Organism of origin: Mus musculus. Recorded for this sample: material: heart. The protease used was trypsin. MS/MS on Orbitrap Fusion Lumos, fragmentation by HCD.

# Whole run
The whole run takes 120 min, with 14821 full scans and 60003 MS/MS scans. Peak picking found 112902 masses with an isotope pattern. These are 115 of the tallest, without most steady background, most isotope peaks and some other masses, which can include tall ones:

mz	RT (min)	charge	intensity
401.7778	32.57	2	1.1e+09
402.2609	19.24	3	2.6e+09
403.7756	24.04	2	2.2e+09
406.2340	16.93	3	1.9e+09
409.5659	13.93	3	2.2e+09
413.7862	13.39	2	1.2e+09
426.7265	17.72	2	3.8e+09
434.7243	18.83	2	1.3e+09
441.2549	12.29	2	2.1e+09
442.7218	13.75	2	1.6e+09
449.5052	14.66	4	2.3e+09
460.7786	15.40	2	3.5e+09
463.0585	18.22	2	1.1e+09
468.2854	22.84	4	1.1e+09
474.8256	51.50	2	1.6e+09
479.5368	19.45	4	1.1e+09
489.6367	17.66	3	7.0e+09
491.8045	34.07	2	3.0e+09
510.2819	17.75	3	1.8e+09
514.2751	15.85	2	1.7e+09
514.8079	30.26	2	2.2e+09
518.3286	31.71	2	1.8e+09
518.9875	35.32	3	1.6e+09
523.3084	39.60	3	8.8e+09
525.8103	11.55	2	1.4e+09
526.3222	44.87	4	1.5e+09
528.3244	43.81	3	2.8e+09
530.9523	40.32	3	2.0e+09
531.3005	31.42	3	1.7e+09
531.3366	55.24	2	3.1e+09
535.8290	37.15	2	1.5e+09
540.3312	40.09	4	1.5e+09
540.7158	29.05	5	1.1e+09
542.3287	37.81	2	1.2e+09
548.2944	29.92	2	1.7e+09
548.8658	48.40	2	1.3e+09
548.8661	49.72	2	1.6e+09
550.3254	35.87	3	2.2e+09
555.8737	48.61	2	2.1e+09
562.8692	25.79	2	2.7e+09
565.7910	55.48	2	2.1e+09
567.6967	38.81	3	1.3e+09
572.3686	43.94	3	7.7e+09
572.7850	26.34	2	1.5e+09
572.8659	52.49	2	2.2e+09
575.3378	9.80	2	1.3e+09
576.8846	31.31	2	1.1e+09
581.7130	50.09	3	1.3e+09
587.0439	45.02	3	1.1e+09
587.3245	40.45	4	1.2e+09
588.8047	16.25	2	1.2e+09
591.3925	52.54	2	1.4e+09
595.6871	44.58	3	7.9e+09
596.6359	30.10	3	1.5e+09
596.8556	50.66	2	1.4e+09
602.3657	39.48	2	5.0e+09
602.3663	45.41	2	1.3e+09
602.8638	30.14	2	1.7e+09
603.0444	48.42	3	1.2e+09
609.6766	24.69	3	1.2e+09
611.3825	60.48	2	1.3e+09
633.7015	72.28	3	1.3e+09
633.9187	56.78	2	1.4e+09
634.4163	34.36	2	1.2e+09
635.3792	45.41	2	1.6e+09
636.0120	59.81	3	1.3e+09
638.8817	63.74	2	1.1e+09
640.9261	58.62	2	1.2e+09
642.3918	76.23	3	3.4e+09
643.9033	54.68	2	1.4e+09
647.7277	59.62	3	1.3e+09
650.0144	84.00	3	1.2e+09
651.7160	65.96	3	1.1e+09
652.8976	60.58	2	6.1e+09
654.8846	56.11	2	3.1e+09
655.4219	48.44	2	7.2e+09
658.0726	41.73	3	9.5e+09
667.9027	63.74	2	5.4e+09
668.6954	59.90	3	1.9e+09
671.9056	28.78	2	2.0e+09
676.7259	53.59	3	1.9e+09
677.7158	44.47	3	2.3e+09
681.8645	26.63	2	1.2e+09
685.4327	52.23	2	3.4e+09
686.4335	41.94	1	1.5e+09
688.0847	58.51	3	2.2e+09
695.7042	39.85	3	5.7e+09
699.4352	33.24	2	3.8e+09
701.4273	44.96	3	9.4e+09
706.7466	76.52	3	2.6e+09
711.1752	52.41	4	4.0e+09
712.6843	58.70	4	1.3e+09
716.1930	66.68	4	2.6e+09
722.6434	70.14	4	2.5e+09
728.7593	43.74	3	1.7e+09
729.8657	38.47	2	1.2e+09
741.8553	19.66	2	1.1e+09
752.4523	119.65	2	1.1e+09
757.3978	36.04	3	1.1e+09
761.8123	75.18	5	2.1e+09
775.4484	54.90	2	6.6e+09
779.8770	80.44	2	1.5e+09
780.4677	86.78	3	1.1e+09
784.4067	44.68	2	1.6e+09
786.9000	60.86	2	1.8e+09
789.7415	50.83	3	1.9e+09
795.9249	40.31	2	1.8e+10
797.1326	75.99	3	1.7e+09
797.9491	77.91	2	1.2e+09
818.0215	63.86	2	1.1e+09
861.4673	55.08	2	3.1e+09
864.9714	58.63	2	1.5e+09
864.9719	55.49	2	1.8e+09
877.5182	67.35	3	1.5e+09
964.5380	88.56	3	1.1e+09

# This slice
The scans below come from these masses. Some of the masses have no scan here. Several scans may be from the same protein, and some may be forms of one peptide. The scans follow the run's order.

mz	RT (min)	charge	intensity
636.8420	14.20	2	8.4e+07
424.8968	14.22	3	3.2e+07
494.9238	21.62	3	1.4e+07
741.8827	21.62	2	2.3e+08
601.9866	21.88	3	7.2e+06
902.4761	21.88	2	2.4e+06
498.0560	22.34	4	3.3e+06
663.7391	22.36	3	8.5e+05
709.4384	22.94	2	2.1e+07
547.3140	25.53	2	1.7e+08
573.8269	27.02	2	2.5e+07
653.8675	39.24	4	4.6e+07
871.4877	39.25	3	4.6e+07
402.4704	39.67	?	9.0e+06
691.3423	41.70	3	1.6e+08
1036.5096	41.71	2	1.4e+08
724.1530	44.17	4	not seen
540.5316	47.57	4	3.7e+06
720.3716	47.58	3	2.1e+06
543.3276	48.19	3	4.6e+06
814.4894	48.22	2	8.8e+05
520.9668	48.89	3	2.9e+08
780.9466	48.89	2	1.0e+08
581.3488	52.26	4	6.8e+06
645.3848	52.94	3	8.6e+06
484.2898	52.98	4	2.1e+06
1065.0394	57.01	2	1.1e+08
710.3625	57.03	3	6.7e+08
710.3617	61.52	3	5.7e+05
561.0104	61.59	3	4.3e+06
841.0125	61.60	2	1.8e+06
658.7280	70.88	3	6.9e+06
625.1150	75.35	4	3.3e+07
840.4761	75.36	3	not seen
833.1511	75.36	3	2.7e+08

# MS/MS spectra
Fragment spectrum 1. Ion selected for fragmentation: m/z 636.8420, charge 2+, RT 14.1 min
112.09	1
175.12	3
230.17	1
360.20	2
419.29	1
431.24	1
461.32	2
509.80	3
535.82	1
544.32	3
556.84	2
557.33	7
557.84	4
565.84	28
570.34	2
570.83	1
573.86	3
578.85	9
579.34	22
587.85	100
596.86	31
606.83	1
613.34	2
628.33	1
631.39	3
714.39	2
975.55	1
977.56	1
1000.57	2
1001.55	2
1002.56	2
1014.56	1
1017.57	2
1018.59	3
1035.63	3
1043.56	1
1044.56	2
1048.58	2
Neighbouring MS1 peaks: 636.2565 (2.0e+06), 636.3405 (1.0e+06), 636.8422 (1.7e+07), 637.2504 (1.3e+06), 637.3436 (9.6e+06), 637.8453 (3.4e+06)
Candidates, best first: {"[TMTpro]-RTS[Phospho]LAGAGR": "90%", "[TMTpro]-RT[Phospho]SLAGAGR": "5%"}
Positional isomers that this scan does not fully resolve.
Source protein: Myosin-binding protein C, cardiac-type (Mybpc3, O70468)
Identified fragments, assuming the first: 112.09 imm. R-NH3 | 175.12 y1 | 360.20 y4 | 431.24 y5 | 461.32 b1 | 544.32 y6 | 587.85 precursor-H3PO4++ | 613.34 y7-H3PO4 | 628.33 precursor-NH3++ | 631.39 b3-H3PO4 | 714.39 y8-H3PO4

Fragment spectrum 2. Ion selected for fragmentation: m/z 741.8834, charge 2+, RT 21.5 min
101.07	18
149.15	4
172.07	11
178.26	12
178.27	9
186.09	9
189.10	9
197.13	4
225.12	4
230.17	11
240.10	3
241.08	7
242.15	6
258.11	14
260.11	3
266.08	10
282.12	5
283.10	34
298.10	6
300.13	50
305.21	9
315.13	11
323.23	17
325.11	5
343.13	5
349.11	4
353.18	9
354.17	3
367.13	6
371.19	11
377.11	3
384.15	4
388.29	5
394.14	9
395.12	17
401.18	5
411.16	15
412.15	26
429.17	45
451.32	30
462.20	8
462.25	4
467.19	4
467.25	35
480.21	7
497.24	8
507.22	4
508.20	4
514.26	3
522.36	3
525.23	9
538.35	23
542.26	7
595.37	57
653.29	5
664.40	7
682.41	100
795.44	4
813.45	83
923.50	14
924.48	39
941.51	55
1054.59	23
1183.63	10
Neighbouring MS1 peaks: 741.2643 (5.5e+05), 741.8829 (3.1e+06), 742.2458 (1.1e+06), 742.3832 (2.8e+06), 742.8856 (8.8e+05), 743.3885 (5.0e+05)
Candidates, best first: {"NGQEIQMSGSK[TMTpro]": "99%"}
Source protein: Myosin-binding protein C, cardiac-type (Mybpc3, O70468)
Identified fragments: 101.07 imm. Q | 172.07 b2 | 186.09 internal GQ | 240.10 internal QE-H2O | 242.15 internal IQ | 258.11 internal QE | 260.11 internal QM | 282.12 b3-H2O | 283.10 b3-NH3 | 300.13 b3 | 305.21 tag ion | 315.13 internal GQE | 353.18 internal QEI-H2O | 371.19 internal QEI | 401.18 a4 | 411.16 b4-H2O | 412.15 b4-NH3 | 429.17 b4 | 451.32 y1 | 462.25 y6-H2O++ | 514.26 a5 | 525.23 b5-NH3 | 538.35 y2 | 542.26 b5 | 595.37 y3 | 653.29 b6-NH3 | 664.40 y4-H2O | 682.41 y4 | 795.44 y5-H2O | 813.45 y5 | 923.50 y6-H2O | 924.48 y6-NH3 | 941.51 y6 | 1054.59 y7 | 1183.63 y8

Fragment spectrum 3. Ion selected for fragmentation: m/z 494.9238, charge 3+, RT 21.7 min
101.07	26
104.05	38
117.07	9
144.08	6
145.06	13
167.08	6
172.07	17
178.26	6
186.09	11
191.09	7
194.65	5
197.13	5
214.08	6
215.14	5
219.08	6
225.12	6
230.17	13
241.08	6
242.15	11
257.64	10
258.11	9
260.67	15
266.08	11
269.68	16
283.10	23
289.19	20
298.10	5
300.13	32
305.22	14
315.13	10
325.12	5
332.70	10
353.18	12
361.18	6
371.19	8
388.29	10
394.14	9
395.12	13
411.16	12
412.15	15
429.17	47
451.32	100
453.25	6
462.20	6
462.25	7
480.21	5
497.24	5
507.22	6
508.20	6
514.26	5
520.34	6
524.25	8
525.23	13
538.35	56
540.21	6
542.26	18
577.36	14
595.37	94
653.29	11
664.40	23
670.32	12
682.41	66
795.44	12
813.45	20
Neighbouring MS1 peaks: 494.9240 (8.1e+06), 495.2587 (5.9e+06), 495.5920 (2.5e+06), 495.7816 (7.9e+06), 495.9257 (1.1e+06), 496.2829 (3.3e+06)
Same neutral mass as scan 2, in a different charge state and at about the same time. The peaks in common include that scan's b3, b4, b5, y1, y2, y3, y4 and y5.
Candidates, best first: {"NGQEIQMSGSK[TMTpro]": "99%"}
Source protein: Myosin-binding protein C, cardiac-type (Mybpc3, O70468)
Identified fragments: 101.07 imm. Q | 104.05 imm. M | 117.07 internal SG-CO | 144.08 a2 | 145.06 internal SG | 172.07 b2 | 186.09 internal GQ | 191.09 internal MS-CO | 219.08 internal MS | 242.15 internal IQ | 258.11 internal QE | 260.67 y2-H2O++ | 269.68 y2++ | 283.10 b3-NH3 | 289.19 y3-H2O++ | 300.13 b3 | 305.22 tag ion | 315.13 internal GQE | 332.70 y4-H2O++ | 353.18 internal QEI-H2O | 371.19 internal QEI | 411.16 b4-H2O | 412.15 b4-NH3 | 429.17 b4 | 451.32 y1 | 462.25 y6-H2O++ | 514.26 a5 | 520.34 y2-H2O | 524.25 b5-H2O | 525.23 b5-NH3 | 538.35 y2 | 542.26 b5 | 577.36 y3-H2O | 595.37 y3 | 653.29 b6-NH3 | 664.40 y4-H2O | 670.32 b6 | 682.41 y4 | 795.44 y5-H2O | 813.45 y5

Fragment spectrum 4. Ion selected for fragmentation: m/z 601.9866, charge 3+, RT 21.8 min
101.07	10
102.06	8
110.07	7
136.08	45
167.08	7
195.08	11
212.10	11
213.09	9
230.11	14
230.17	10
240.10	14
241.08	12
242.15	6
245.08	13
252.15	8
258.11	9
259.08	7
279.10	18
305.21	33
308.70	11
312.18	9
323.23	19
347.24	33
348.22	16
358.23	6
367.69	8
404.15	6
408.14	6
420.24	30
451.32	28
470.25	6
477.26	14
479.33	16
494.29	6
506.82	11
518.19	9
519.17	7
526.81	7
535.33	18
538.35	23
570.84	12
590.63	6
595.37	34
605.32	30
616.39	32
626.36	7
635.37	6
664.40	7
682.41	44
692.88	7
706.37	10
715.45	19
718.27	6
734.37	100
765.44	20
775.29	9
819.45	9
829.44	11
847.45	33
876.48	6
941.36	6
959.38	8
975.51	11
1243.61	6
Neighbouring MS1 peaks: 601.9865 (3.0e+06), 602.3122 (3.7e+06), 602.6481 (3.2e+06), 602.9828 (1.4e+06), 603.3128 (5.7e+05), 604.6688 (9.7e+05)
Relative to scan 2, the neutral mass is about 321.19 Da heavier. The peaks in common include that scan's y1, y2, y3 and y4.
Candidates, best first: {"[TMTpro]-N[Deamidated]GQEIQM[Oxidation]SGSK[TMTpro]": "99%"}
Source protein: Myosin-binding protein C, cardiac-type (Mybpc3, O70468)
Identified fragments: 101.07 imm. Q | 102.06 imm. E | 305.21 tag ion | 420.24 b1 | 451.32 y1 | 470.25 y6-H2O++ | 477.26 b2 | 538.35 y2 | 595.37 y3 | 605.32 b3 | 664.40 y4-H2O | 682.41 y4 | 706.37 a4 | 734.37 b4 | 765.44 y5-CH4SO | 819.45 a5 | 829.44 y5 | 847.45 b5 | 975.51 b6

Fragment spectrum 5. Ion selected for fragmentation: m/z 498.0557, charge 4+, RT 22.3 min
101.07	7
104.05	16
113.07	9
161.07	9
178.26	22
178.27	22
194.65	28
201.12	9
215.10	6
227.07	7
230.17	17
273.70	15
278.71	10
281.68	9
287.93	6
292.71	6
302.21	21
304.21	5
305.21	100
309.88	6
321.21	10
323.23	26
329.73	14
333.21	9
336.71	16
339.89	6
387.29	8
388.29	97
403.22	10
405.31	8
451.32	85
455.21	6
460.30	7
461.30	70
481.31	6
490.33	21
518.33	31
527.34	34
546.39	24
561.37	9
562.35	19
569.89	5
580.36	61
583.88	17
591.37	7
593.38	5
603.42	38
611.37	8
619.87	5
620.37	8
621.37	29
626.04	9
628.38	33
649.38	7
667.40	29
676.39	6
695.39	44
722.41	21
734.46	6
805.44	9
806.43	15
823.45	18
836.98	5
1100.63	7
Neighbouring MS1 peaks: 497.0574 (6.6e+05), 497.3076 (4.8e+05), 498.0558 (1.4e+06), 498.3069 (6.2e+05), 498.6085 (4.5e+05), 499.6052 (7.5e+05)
Candidates, best first: {"LK[TMTpro]GMK[TMTpro]QDEK[TMTpro]": "99%"}
Source protein: Myosin-binding protein C, cardiac-type (Mybpc3, O70468)
Identified fragments: 101.07 imm. Q | 104.05 imm. M | 273.70 b2++ | 281.68 y2-H2O++ | 302.21 b3++ | 305.21 tag ion | 403.22 y4-H2O++ | 451.32 y1 | 546.39 b2 | 562.35 y2-H2O | 580.36 y2 | 583.88 b5++ | 603.42 b3 | 619.87 y5-NH3++ | 620.37 y5-NH3++ isotope | 621.37 internal K[TMTpro]GM | 626.04 y8+++ | 628.38 y5++ | 676.39 internal K[TMTpro]QD | 695.39 y3 | 722.41 y7++ | 734.46 b4 | 805.44 y4-H2O | 806.43 y4-NH3 | 823.45 y4

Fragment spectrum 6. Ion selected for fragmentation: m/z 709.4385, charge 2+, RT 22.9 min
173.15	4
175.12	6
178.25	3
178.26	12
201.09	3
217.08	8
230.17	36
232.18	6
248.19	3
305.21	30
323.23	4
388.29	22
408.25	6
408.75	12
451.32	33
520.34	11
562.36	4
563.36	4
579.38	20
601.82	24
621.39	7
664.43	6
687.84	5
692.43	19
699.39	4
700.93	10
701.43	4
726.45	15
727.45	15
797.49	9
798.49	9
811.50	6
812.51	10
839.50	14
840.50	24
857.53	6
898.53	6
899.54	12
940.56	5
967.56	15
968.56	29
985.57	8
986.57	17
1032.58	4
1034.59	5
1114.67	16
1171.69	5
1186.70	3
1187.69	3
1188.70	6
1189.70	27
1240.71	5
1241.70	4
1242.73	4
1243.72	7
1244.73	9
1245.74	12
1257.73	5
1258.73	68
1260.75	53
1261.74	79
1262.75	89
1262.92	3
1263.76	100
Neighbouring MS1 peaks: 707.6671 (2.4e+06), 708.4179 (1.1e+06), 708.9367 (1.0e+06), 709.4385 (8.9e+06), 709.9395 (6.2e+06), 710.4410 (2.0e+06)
Candidates, best first: {"K[TMTpro]STAFQK[TMTpro]": "80%", "[TMTpro]-KSTAFQK[TMTpro]": "10%"}
Positional isomers that this scan does not fully resolve.
Source protein: Myosin-binding protein C, cardiac-type (Mybpc3, O70468)
Identified fragments, assuming the first: 305.21 tag ion | 451.32 y1 | 520.34 b2 | 562.36 y2-NH3 | 579.38 y2 | 621.39 b3 | 664.43 a4 | 692.43 b4 | 726.45 y3 | 797.49 y4 | 798.49 y4 isotope | 811.50 a5 | 839.50 b5 | 898.53 y5 | 967.56 b6 | 985.57 y6

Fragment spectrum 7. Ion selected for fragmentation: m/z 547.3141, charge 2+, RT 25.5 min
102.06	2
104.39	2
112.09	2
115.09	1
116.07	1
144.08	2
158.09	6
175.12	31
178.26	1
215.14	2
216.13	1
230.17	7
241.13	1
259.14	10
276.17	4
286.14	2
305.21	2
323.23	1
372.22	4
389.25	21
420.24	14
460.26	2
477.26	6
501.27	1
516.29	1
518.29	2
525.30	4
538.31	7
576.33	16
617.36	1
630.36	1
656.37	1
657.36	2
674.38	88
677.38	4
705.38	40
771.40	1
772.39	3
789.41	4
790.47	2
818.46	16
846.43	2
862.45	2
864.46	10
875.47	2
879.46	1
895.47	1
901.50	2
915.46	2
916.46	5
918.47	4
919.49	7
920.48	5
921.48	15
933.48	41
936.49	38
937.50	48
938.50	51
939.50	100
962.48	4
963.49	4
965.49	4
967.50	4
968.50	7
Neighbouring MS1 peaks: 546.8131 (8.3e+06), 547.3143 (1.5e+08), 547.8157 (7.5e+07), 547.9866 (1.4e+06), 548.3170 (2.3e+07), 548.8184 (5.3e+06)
Candidates, best first: {"[TMTpro]-DGVELTR": "99%"}
Source protein: Myosin-binding protein C, cardiac-type (Mybpc3, O70468)
Identified fragments: 102.06 imm. E | 112.09 imm. R-NH3 | 158.09 y1-NH3 | 175.12 y1 | 215.14 internal LT | 259.14 y2-NH3 | 276.17 y2 | 286.14 internal GVE | 305.21 tag ion | 372.22 y3-NH3 | 389.25 y3 | 420.24 b1 | 477.26 b2 | 501.27 y4-NH3 | 518.29 y4 | 538.31 precursor-H2O++ | 576.33 b3 | 617.36 y5 | 656.37 y6-H2O | 657.36 y6-NH3 | 674.38 y6 | 677.38 a4 | 705.38 b4 | 790.47 a5 | 818.46 b5 | 901.50 b6-H2O

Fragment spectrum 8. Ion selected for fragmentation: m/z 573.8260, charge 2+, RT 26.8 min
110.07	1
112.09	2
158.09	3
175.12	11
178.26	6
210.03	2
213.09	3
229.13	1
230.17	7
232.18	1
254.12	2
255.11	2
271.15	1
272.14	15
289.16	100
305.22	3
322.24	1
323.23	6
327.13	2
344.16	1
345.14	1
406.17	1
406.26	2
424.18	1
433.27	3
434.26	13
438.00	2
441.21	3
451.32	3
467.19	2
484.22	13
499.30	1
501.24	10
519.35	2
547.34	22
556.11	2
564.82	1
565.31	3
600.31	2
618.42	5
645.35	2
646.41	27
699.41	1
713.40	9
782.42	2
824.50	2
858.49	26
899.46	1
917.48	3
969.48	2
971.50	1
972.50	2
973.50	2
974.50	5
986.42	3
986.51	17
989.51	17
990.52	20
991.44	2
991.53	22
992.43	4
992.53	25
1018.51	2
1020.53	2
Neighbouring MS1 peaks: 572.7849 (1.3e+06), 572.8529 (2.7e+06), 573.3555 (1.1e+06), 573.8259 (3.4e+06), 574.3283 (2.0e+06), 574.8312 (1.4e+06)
Candidates, best first: {"[TMTpro]-ELVPDNR": "95%"}
Source protein: Myosin-binding protein C, cardiac-type (Mybpc3, O70468)
Identified fragments: 112.09 imm. R-NH3 | 158.09 y1-NH3 | 175.12 y1 | 213.09 internal PD | 271.15 y2-H2O | 272.14 y2-NH3 | 289.16 y2 | 305.22 tag ion | 327.13 internal PDN | 406.26 a1 | 434.26 b1 | 484.22 y4-NH3 | 501.24 y4 | 519.35 a2 | 547.34 b2 | 564.82 precursor-H2O++ | 565.31 precursor-NH3++ | 600.31 y5 | 618.42 a3 | 646.41 b3 | 713.40 y6 | 858.49 b5

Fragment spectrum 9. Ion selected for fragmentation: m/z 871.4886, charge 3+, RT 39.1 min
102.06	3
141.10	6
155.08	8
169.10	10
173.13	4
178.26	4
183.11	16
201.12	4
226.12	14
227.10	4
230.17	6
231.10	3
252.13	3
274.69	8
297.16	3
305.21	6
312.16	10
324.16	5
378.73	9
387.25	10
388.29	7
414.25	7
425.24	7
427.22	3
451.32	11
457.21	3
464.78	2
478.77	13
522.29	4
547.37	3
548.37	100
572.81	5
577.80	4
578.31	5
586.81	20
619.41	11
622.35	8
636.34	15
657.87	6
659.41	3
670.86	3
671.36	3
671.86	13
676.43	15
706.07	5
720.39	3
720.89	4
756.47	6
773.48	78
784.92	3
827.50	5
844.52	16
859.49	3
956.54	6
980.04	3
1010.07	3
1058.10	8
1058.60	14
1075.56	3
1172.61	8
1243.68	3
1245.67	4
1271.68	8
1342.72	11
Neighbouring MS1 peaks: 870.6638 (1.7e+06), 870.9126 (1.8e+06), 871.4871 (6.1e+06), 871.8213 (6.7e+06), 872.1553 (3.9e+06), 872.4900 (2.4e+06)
Candidates, best first: {"VTEPAPPEK[TMTpro]AESEVAPGAPK[TMTpro]": "90%"}
Source protein: a variant or close relative of Myosin-binding protein C, cardiac-type (Mybpc3, O70468)
Identified fragments: 102.06 imm. E | 141.10 internal PA-CO | 155.08 internal PG | 169.10 internal PA | 173.13 a2 | 183.11 b2-H2O | 201.12 b2 | 226.12 internal APG | 227.10 internal EP | 231.10 internal TE | 274.69 y2++ | 297.16 internal APGA | 305.21 tag ion | 312.16 b3-H2O | 324.16 internal PPE | 378.73 y5-NH3++ | 387.25 y5++ | 414.25 y6-NH3++ | 427.22 b4 | 451.32 y1 | 548.37 y2 | 619.41 y3 | 636.34 y10-NH3++ | 659.41 y4-NH3 | 671.86 y11-NH3++ | 676.43 y4 | 773.48 y5 | 827.50 y6-NH3 | 844.52 y6 | 859.49 internal PEK[TMTpro]AE | 956.54 internal PPEK[TMTpro]AE | 1058.10 y15++ | 1058.60 y15++ isotope | 1271.68 y10-NH3 | 1342.72 y11-NH3

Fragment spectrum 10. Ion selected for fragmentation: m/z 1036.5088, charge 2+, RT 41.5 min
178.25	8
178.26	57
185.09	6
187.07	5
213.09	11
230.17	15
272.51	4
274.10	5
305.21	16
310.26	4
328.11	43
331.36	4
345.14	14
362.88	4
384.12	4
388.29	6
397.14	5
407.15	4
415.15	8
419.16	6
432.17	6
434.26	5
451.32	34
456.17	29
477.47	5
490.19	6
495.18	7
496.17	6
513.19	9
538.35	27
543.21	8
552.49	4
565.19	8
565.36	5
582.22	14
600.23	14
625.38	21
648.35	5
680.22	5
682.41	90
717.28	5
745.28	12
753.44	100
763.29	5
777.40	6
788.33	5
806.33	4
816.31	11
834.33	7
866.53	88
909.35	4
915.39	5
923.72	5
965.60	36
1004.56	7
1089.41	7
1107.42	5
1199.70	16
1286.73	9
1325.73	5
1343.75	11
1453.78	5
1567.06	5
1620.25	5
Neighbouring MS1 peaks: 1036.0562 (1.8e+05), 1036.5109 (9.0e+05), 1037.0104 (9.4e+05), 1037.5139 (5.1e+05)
Candidates, best first: {"DASPDDQGSYAVIAGSSK[TMTpro]": "99%"}
Source protein: Myosin-binding protein C, cardiac-type (Mybpc3, O70468)
Identified fragments: 185.09 internal SP | 187.07 b2 | 213.09 internal PD | 274.10 b3 | 305.21 tag ion | 328.11 internal PDD | 415.15 internal SPDD | 451.32 y1 | 456.17 internal PDDQ | 513.19 internal PDDQG | 538.35 y2 | 600.23 internal PDDQGS | 625.38 y3 | 682.41 y4 | 753.44 y5 | 866.53 y6 | 965.60 y7 | 1089.41 b11-H2O | 1107.42 b11 | 1199.70 y9 | 1286.73 y10 | 1325.73 y11-H2O | 1343.75 y11

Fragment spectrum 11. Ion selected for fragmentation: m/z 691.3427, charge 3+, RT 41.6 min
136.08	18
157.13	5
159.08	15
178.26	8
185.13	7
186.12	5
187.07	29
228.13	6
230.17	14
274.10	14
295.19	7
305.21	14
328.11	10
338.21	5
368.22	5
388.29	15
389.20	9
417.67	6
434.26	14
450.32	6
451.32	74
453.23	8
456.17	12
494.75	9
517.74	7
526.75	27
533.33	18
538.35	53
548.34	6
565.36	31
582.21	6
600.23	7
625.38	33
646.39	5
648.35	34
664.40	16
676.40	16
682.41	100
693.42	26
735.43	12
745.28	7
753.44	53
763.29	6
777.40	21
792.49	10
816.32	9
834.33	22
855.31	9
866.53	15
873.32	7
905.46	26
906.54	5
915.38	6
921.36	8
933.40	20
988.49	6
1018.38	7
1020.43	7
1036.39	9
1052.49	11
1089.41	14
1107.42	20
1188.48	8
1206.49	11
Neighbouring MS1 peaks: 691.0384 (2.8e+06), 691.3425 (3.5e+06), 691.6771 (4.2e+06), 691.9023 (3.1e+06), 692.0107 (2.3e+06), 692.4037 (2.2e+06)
The same neutral mass as scan 10, in a different charge state and at about the same time. The peaks in common include scan 10's b3, b11, y1, y2, y3, y4, y5 and y6.
Candidates, best first: {"DASPDDQGSYAVIAGSSK[TMTpro]": "99%"}
Source protein: Myosin-binding protein C, cardiac-type (Mybpc3, O70468)
Identified fragments: 136.08 imm. Y | 157.13 internal IA-CO | 159.08 a2 | 185.13 internal IA | 187.07 b2 | 274.10 b3 | 305.21 tag ion | 328.11 internal PDD | 368.22 y5-H2O++ | 451.32 y1 | 456.17 internal PDDQ | 538.35 y2 | 600.23 internal PDDQGS | 625.38 y3 | 664.40 y4-H2O | 682.41 y4 | 735.43 y5-H2O | 753.44 y5 | 855.31 b9-H2O | 866.53 y6 | 873.32 b9 | 1018.38 b10-H2O | 1036.39 b10 | 1089.41 b11-H2O | 1107.42 b11 | 1188.48 b12-H2O | 1206.49 b12

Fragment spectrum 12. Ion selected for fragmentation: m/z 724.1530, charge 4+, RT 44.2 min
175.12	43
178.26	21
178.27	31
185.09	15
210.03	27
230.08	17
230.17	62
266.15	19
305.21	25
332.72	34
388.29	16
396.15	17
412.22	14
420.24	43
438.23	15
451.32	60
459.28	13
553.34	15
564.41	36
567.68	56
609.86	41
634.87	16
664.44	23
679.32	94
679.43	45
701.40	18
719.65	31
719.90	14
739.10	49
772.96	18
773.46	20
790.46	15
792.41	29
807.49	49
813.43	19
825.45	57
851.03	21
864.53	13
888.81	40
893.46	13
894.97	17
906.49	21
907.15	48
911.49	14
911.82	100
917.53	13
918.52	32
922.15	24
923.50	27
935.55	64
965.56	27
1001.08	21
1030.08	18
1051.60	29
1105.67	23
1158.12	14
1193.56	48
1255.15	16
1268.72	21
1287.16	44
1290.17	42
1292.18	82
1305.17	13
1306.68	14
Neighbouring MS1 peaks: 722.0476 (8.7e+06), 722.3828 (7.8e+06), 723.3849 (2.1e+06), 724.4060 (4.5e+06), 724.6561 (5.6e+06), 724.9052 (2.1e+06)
Candidates, best first: {"[TMTpro]-DGSDITANDK[TMTpro]YGLAAEGK[TMTpro]R": "99%"}
Source protein: Myosin-binding protein C, cardiac-type (Mybpc3, O70468)
Identified fragments: 175.12 y1 | 230.08 internal ND | 305.21 tag ion | 332.72 y3++ | 420.24 b1 | 459.28 y6-H2O++ | 553.34 y8++ | 567.68 y10+++ | 634.87 y9++ | 664.44 y3 | 679.32 b4 | 701.40 y14+++ | 719.65 precursor-H2O++++ | 719.90 precursor-NH3++++ | 739.10 y15+++ | 792.41 b5 | 813.43 b10++ | 825.45 y18+++ | 851.03 y10++ | 864.53 y5 | 893.46 b6 | 894.97 b11++ | 918.52 y6-NH3 | 935.55 y6 | 965.56 y12++ | 1001.08 y13++ | 1051.60 y14++ | 1105.67 y8 | 1193.56 b9 | 1268.72 y9

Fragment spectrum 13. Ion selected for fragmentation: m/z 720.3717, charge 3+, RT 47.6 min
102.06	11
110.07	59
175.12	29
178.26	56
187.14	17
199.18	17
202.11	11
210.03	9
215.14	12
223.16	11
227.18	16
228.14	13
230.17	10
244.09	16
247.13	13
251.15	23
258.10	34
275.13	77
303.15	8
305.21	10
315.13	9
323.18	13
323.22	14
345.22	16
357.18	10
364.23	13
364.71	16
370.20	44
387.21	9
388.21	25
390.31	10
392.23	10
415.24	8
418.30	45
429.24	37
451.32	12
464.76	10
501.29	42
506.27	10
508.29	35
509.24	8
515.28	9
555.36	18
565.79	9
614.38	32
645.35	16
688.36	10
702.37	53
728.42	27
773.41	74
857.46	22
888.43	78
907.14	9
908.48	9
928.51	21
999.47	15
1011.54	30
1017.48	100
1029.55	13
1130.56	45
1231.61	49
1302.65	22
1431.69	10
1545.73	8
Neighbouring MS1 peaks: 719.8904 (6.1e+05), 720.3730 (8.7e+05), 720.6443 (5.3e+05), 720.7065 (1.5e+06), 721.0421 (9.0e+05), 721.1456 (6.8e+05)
Candidates, best first: {"HHLIINEATLEDAGHYAVR": "99%"}
Source protein: Myosin-binding protein C, cardiac-type (Mybpc3, O70468)
Identified fragments: 102.06 imm. E | 110.07 imm. H | 175.12 y1 | 187.14 internal TL-CO | 199.18 internal LI-CO | 215.14 internal TL | 227.18 internal LI | 228.14 internal IN | 244.09 internal NE | 247.13 a2 | 251.15 b4++ | 275.13 b2 | 315.13 internal NEA | 323.18 y5++ | 345.22 y3 | 357.18 internal INE | 364.23 internal HLI | 364.71 b6++ | 370.20 b3-H2O | 387.21 y7++ | 388.21 b3 | 429.24 b7++ | 464.76 b8++ | 501.29 b4 | 506.27 b9-H2O++ | 508.29 y4 | 509.24 y9++ | 515.28 b9++ | 565.79 y10++ | 614.38 b5 | 645.35 y5 | 702.37 y6 | 728.42 b6 | 773.41 y7 | 857.46 b7 | 888.43 y8 | 928.51 b8 | 999.47 y9-H2O | 1017.48 y9 | 1029.55 b9 | 1130.56 y10 | 1231.61 y11 | 1302.65 y12 | 1431.69 y13 | 1545.73 y14

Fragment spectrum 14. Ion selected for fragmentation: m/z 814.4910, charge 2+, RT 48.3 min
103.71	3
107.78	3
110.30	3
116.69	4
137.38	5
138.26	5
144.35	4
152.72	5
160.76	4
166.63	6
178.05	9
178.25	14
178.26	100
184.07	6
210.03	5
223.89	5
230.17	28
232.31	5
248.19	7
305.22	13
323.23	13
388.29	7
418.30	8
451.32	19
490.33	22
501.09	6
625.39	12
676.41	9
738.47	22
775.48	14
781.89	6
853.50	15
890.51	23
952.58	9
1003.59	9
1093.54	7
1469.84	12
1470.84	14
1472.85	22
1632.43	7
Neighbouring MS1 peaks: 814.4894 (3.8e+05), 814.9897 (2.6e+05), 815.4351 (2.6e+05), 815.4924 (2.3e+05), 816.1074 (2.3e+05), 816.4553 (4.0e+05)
Candidates, best first: {"GK[TMTpro]WVDLSSK[TMTpro]": "99%"}
Source protein: Myosin-binding protein C, cardiac-type (Mybpc3, O70468)
Identified fragments: 305.22 tag ion | 451.32 y1 | 490.33 b2 | 625.39 y3 | 676.41 b3 | 738.47 y4 | 775.48 b4 | 853.50 y5 | 890.51 b5 | 952.58 y6 | 1003.59 b6

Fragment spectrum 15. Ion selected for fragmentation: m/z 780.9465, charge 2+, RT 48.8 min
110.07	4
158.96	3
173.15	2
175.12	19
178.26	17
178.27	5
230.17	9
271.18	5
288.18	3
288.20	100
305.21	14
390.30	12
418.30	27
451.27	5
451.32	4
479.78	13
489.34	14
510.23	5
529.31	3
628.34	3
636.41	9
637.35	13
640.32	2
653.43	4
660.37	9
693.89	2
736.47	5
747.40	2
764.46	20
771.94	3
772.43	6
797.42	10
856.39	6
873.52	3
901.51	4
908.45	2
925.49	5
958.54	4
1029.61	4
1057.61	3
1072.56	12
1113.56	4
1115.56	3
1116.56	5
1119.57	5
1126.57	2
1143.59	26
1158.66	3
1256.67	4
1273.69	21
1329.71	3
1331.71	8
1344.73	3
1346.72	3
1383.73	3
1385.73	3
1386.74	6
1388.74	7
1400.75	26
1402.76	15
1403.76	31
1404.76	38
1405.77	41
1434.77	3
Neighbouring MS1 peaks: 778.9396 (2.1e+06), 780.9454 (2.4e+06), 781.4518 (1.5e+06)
Candidates, best first: {"[TMTpro]-IAFQHGVTDLR": "99%"}
Source protein: a variant or close relative of Myosin-binding protein C, cardiac-type (Mybpc3, O70468)
Identified fragments: 110.07 imm. H | 175.12 y1 | 271.18 y2-NH3 | 288.20 y2 | 305.21 tag ion | 390.30 a1 | 418.30 b1 | 451.27 b5++ | 479.78 b6++ | 489.34 b2 | 529.31 b7++ | 628.34 b9-H2O++ | 636.41 b3 | 637.35 b9++ | 660.37 y6 | 693.89 b10++ | 736.47 a4 | 764.46 b4 | 771.94 precursor-H2O++ | 772.43 precursor-NH3++ | 797.42 y7 | 925.49 y8 | 958.54 b6 | 1029.61 a7 | 1057.61 b7 | 1072.56 y9 | 1126.57 y10-NH3 | 1143.59 y10 | 1158.66 b8 | 1256.67 b9-NH3 | 1273.69 b9

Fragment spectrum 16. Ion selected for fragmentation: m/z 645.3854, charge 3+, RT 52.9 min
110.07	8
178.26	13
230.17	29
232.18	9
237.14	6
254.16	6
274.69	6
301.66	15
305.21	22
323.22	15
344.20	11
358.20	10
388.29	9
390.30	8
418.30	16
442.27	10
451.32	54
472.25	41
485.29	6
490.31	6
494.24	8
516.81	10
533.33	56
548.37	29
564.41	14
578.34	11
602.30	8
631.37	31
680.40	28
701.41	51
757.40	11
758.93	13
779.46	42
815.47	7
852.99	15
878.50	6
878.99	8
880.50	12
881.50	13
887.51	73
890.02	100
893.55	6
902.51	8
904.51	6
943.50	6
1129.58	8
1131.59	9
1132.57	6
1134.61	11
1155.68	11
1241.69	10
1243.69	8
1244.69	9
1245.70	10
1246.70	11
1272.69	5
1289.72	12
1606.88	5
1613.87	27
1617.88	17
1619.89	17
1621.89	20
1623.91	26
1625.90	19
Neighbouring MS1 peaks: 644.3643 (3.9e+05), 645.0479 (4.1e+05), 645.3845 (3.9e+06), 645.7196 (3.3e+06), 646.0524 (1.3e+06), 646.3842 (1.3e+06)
Candidates, best first: {"[TMTpro]-IDFVPRQEPPK[TMTpro]": "99%"}
Source protein: Myosin-binding protein C, cardiac-type (Mybpc3, O70468)
Identified fragments: 274.69 y2++ | 305.21 tag ion | 344.20 internal FVP | 390.30 a1 | 418.30 b1 | 451.32 y1 | 516.81 b6++ | 533.33 b2 | 548.37 y2 | 578.34 y7++ | 680.40 b3 | 701.41 y9++ | 758.93 y10++ | 779.46 b4 | 1155.68 y7 | 1272.69 b8-NH3 | 1289.72 b8

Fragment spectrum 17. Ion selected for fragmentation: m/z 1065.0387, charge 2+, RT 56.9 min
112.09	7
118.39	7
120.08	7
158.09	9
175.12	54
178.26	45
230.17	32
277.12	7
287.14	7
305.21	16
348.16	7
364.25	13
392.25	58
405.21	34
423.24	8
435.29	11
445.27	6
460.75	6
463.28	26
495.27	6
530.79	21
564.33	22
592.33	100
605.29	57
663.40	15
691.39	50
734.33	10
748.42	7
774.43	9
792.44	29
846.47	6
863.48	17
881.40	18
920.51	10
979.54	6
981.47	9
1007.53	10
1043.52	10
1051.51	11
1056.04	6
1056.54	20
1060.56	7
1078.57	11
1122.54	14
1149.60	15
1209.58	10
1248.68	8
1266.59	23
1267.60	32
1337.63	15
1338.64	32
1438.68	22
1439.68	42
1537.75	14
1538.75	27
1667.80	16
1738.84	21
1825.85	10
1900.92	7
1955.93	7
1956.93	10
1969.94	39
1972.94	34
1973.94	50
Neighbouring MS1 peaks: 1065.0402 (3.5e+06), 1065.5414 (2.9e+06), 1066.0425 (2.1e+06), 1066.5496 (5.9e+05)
Candidates, best first: {"[TMTpro]-SAEVTAGSAAVFEAETER": "99%"}
Source protein: Myosin-binding protein C, cardiac-type (Mybpc3, O70468)
Identified fragments: 112.09 imm. R-NH3 | 120.08 imm. F | 158.09 y1-NH3 | 175.12 y1 | 277.12 internal FE | 287.14 y2-NH3 | 305.21 tag ion | 348.16 internal FEA | 364.25 a1 | 392.25 b1 | 405.21 y3 | 435.29 a2 | 445.27 b2-H2O | 463.28 b2 | 564.33 a3 | 592.33 b3 | 605.29 y5 | 663.40 a4 | 691.39 b4 | 734.33 y6 | 774.43 b5-H2O | 792.44 b5 | 863.48 b6 | 881.40 y7 | 920.51 b7 | 979.54 a8 | 1007.53 b8 | 1051.51 y9 | 1056.04 precursor-H2O++ | 1060.56 b9-H2O | 1078.57 b9 | 1122.54 y10 | 1149.60 b10 | 1209.58 y11 | 1248.68 b11 | 1266.59 y12 | 1267.60 y12 isotope | 1337.63 y13 | 1438.68 y14 | 1537.75 y15

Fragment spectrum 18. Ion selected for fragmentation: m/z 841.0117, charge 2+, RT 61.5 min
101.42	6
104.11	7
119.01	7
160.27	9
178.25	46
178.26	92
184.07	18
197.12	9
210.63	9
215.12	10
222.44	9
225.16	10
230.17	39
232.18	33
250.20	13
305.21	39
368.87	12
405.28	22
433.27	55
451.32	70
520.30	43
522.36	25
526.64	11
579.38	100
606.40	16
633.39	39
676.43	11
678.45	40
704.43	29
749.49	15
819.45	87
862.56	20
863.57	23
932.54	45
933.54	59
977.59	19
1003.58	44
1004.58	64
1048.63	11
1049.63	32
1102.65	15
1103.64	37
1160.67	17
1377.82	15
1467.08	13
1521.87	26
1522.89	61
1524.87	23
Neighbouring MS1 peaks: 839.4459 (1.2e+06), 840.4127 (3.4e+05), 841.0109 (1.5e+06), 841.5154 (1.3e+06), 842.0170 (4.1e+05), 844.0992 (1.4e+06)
Candidates, best first: {"[TMTpro]-QSIADLAVGAK[TMTpro]": "99%"}
Source protein: Myosin-binding protein C, cardiac-type (Mybpc3, O70468)
Identified fragments: 305.21 tag ion | 405.28 a1 | 433.27 b1 | 451.32 y1 | 520.30 b2 | 522.36 y2 | 579.38 y3 | 633.39 b3 | 678.45 y4 | 704.43 b4 | 749.49 y5 | 819.45 b5 | 862.56 y6 | 932.54 b6 | 977.59 y7 | 1003.58 b7 | 1048.63 y8 | 1102.65 b8

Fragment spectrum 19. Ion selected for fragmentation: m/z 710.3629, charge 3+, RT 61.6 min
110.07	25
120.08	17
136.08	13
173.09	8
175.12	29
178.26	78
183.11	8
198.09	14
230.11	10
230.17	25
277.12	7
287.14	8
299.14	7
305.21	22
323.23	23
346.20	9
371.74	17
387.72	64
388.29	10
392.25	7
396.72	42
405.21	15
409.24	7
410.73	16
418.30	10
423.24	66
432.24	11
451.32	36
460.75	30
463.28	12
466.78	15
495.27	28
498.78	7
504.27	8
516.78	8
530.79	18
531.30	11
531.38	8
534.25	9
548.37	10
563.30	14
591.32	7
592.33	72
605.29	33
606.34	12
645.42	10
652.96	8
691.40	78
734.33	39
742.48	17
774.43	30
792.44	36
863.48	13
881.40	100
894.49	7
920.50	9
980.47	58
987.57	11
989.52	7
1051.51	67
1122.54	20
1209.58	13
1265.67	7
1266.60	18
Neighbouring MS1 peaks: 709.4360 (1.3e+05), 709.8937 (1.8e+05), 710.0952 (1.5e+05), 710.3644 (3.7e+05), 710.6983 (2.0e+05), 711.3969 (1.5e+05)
The same neutral mass as scan 17, in a different charge state, but 5 min later. Recurring here: scan 17's y3, y5, y6, y7, y9, y10, y11 and y12.
Candidates, best first: {"[TMTpro]-SAEVTAGSAAVFEAETER": "99%"}
Source protein: Myosin-binding protein C, cardiac-type (Mybpc3, O70468)
Identified fragments: 120.08 imm. F | 173.09 internal TA | 175.12 y1 | 230.11 internal TAG | 277.12 internal FE | 287.14 y2-NH3 | 305.21 tag ion | 392.25 b1 | 405.21 y3 | 463.28 b2 | 534.25 y4 | 592.33 b3 | 605.29 y5 | 691.40 b4 | 734.33 y6 | 774.43 b5-H2O | 792.44 b5 | 863.48 b6 | 881.40 y7 | 920.50 b7 | 980.47 y8 | 989.52 b8-H2O | 1051.51 y9 | 1122.54 y10 | 1209.58 y11 | 1266.60 y12

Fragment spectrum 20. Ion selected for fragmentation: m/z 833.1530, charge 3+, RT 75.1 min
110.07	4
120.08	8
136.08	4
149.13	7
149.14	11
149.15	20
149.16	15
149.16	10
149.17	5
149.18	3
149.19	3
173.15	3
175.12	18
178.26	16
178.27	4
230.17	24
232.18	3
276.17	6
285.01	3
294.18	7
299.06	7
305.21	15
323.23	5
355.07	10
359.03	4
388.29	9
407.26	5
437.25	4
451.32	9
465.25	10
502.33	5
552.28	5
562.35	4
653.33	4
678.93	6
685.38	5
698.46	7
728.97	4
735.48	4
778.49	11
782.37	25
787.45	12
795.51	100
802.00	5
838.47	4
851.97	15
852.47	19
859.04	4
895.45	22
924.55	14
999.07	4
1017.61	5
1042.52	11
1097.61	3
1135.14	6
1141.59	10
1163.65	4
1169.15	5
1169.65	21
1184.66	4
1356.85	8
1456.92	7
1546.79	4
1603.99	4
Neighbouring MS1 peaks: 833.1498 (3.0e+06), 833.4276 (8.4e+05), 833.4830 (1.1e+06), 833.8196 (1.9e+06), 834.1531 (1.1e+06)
Candidates, best first: {"[TMTpro]-C[Carbamidomethyl]STELFVK[TMTpro]EPPVLITR": "99%"}
Source protein: Myosin-binding protein C, cardiac-type (Mybpc3, O70468)
Identified fragments: 120.08 imm. F | 175.12 y1 | 276.17 y2 | 294.18 internal PPV | 305.21 tag ion | 407.26 internal PPVL | 437.25 a1 | 465.25 b1 | 502.33 y4 | 552.28 b2 | 562.35 internal K[TMTpro]E | 653.33 b3 | 678.93 y9++ | 698.46 y6 | 778.49 y7-NH3 | 782.37 b4 | 787.45 b8++ | 795.51 y7 | 802.00 y11++ | 851.97 b9++ | 852.47 b9++ isotope | 895.45 b5 | 924.55 y8 | 1042.52 b6 | 1141.59 b7 | 1356.85 y9

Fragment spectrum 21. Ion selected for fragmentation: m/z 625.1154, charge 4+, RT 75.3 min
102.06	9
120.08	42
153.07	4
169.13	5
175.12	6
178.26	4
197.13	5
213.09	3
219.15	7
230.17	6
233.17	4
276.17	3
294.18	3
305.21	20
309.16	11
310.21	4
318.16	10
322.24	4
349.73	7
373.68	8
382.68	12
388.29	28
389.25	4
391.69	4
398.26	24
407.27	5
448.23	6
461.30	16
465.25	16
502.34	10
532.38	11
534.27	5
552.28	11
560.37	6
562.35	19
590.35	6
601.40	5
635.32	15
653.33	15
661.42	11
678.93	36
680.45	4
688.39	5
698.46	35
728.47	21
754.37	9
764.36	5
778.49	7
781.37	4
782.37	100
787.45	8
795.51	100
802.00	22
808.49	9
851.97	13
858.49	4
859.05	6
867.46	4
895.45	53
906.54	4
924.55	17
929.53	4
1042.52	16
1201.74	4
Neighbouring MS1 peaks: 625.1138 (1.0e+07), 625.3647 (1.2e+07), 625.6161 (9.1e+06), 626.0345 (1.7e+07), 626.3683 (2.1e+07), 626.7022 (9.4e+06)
The same neutral mass as scan 20, in a different charge state and at about the same time. The peaks in common include scan 20's y1, y2, y4, y6, y7, y8, y9++ and y11++.
Candidates, best first: {"[TMTpro]-C[Carbamidomethyl]STELFVK[TMTpro]EPPVLITR": "99%"}
Source protein: Myosin-binding protein C, cardiac-type (Mybpc3, O70468)
Identified fragments: 102.06 imm. E | 120.08 imm. F | 169.13 internal PV-CO | 175.12 y1 | 197.13 internal PV | 276.17 y2 | 294.18 internal PPV | 305.21 tag ion | 310.21 internal PVL | 349.73 y6++ | 389.25 y3 | 398.26 y7++ | 407.27 internal PPVL | 465.25 b1 | 502.34 y4 | 532.38 internal VK[TMTpro] | 534.27 b2-H2O | 552.28 b2 | 562.35 internal K[TMTpro]E | 601.40 y5 | 635.32 b3-H2O | 653.33 b3 | 661.42 internal VK[TMTpro]E | 678.93 y9++ | 680.45 y6-H2O | 698.46 y6 | 728.47 y10++ | 754.37 a4 | 764.36 b4-H2O | 778.49 y7-NH3 | 782.37 b4 | 787.45 b8++ | 795.51 y7 | 802.00 y11++ | 808.49 internal FVK[TMTpro]E | 851.97 b9++ | 867.46 a5 | 895.45 b5 | 906.54 y8-H2O | 924.55 y8 | 1042.52 b6

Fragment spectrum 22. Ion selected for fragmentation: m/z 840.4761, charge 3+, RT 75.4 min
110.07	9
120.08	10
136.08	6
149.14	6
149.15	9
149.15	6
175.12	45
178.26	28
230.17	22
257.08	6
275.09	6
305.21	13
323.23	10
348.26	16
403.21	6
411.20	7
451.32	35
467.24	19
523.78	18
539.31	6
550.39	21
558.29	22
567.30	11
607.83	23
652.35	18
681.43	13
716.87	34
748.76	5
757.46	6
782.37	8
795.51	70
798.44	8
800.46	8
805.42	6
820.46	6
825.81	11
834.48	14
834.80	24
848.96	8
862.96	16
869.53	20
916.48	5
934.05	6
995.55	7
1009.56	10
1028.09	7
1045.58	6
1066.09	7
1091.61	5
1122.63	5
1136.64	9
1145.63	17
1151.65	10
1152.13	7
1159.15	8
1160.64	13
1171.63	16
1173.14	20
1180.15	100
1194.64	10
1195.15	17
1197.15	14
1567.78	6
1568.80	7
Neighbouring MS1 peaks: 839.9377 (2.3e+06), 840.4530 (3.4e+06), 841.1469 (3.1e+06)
Against scan 20, the neutral mass is about 21.97 Da heavier. Shared peaks include scan 20's b4, y1 and y7. Shifted by that mass, divided by the ion's charge: scan 20's b9++ to 862.96.
Candidates, best first: {"[TMTpro]-C[Carbamidomethyl]STELFVK[TMTpro]EPPVLITR with a sodium ion in place of a proton (+21.982 Da) (unlocalised)": "90%"}
Source protein: Myosin-binding protein C, cardiac-type (Mybpc3, O70468)
Identified fragments: 120.08 imm. F | 175.12 y1 | 305.21 tag ion | 681.43 y6-NH3 | 782.37 b4 | 795.51 y7 | 834.48 precursor-H2O+++ | 834.80 precursor-NH3+++ | 862.96 b9++ | 869.53 y12++ | 934.05 y13++ | 1009.56 b12++ | 1028.09 y15++ | 1066.09 b13++ | 1122.63 b14++

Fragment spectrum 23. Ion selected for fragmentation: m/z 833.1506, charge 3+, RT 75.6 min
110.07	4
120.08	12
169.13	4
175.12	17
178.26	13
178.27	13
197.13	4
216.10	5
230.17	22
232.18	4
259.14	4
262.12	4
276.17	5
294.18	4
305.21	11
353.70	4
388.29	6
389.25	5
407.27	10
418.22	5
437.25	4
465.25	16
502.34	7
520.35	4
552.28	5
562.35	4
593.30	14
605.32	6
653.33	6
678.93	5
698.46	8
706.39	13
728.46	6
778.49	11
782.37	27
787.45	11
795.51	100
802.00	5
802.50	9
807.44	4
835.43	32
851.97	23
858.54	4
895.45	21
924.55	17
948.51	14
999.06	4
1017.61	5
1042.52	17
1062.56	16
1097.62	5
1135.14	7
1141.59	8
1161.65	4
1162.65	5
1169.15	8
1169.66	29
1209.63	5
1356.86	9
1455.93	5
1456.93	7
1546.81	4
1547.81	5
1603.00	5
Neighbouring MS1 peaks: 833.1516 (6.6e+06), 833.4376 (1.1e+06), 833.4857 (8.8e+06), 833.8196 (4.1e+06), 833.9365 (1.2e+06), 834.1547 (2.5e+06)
Same neutral mass as scan 21, in a different charge state and at about the same time. Shared peaks include that scan's y3, y4, y6, y7, y8, y9++, y10++ and y11++.
Candidates, best first: {"[TMTpro]-C[Carbamidomethyl]STELFVK[TMTpro]EPPVLITR": "99%"}
Source protein: Myosin-binding protein C, cardiac-type (Mybpc3, O70468)
Identified fragments: 120.08 imm. F | 169.13 internal PV-CO | 175.12 y1 | 197.13 internal PV | 259.14 y2-NH3 | 276.17 y2 | 294.18 internal PPV | 305.21 tag ion | 389.25 y3 | 407.27 internal PPVL | 437.25 a1 | 465.25 b1 | 502.34 y4 | 520.35 internal PPVLI | 552.28 b2 | 562.35 internal K[TMTpro]E | 653.33 b3 | 678.93 y9++ | 698.46 y6 | 728.46 y10++ | 778.49 y7-NH3 | 782.37 b4 | 787.45 b8++ | 795.51 y7 | 802.00 y11++ | 802.50 y11++ isotope | 851.97 b9++ | 858.54 y12++ | 895.45 b5 | 924.55 y8 | 1042.52 b6 | 1141.59 b7 | 1356.86 y9 | 1455.93 y10 | 1456.93 y10 isotope | 1603.00 y11

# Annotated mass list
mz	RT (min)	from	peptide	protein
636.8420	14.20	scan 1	[TMTpro]-RTS[Phospho]LAGAGR (site uncertain)	Mybpc3
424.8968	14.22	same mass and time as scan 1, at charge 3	[TMTpro]-RTS[Phospho]LAGAGR (site uncertain)	Mybpc3
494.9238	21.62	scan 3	NGQEIQMSGSK[TMTpro]	Mybpc3
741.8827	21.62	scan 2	NGQEIQMSGSK[TMTpro]	Mybpc3
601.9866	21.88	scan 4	[TMTpro]-N[Deamidated]GQEIQM[Oxidation]SGSK[TMTpro]	Mybpc3
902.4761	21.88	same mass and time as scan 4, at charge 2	[TMTpro]-N[Deamidated]GQEIQM[Oxidation]SGSK[TMTpro]	Mybpc3
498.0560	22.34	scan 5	LK[TMTpro]GMK[TMTpro]QDEK[TMTpro]	Mybpc3
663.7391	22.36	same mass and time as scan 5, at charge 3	LK[TMTpro]GMK[TMTpro]QDEK[TMTpro]	Mybpc3
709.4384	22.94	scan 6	K[TMTpro]STAFQK[TMTpro] (site uncertain)	Mybpc3
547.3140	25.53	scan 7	[TMTpro]-DGVELTR	Mybpc3
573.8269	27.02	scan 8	[TMTpro]-ELVPDNR	Mybpc3
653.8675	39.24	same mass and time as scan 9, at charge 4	VTEPAPPEK[TMTpro]AESEVAPGAPK[TMTpro]	a variant or close relative of Mybpc3
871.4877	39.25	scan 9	VTEPAPPEK[TMTpro]AESEVAPGAPK[TMTpro]	a variant or close relative of Mybpc3
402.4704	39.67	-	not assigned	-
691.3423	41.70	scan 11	DASPDDQGSYAVIAGSSK[TMTpro]	Mybpc3
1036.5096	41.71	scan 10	DASPDDQGSYAVIAGSSK[TMTpro]	Mybpc3
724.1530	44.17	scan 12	[TMTpro]-DGSDITANDK[TMTpro]YGLAAEGK[TMTpro]R	Mybpc3
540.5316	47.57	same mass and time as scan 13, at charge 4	HHLIINEATLEDAGHYAVR	Mybpc3
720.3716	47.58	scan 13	HHLIINEATLEDAGHYAVR	Mybpc3
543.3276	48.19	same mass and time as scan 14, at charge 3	GK[TMTpro]WVDLSSK[TMTpro]	Mybpc3
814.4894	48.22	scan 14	GK[TMTpro]WVDLSSK[TMTpro]	Mybpc3
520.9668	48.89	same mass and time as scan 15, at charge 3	[TMTpro]-IAFQHGVTDLR	a variant or close relative of Mybpc3
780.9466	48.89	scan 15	[TMTpro]-IAFQHGVTDLR	a variant or close relative of Mybpc3
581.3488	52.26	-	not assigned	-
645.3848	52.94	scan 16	[TMTpro]-IDFVPRQEPPK[TMTpro]	Mybpc3
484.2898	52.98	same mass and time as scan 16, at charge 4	[TMTpro]-IDFVPRQEPPK[TMTpro]	Mybpc3
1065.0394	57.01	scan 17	[TMTpro]-SAEVTAGSAAVFEAETER	Mybpc3
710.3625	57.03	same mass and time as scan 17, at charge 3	[TMTpro]-SAEVTAGSAAVFEAETER	Mybpc3
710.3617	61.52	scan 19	[TMTpro]-SAEVTAGSAAVFEAETER	Mybpc3
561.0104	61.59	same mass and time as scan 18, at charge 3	[TMTpro]-QSIADLAVGAK[TMTpro]	Mybpc3
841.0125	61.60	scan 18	[TMTpro]-QSIADLAVGAK[TMTpro]	Mybpc3
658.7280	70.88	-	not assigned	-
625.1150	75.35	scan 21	[TMTpro]-C[Carbamidomethyl]STELFVK[TMTpro]EPPVLITR	Mybpc3
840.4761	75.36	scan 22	[TMTpro]-C[Carbamidomethyl]STELFVK[TMTpro]EPPVLITR, carrying a sodium ion in place of a proton (+21.982 Da) at an undetermined site	Mybpc3
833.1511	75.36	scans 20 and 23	[TMTpro]-C[Carbamidomethyl]STELFVK[TMTpro]EPPVLITR	Mybpc3

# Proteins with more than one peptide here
- Scans 1, 2, 3, 4, 5, 6, 7, 8, 9, 10, 11, 12, 13, 14, 15, 16, 17, 18, 19, 20, 21, 22 and 23: 16 peptides of Myosin-binding protein C, cardiac-type (Mybpc3, O70468) or of its close relatives.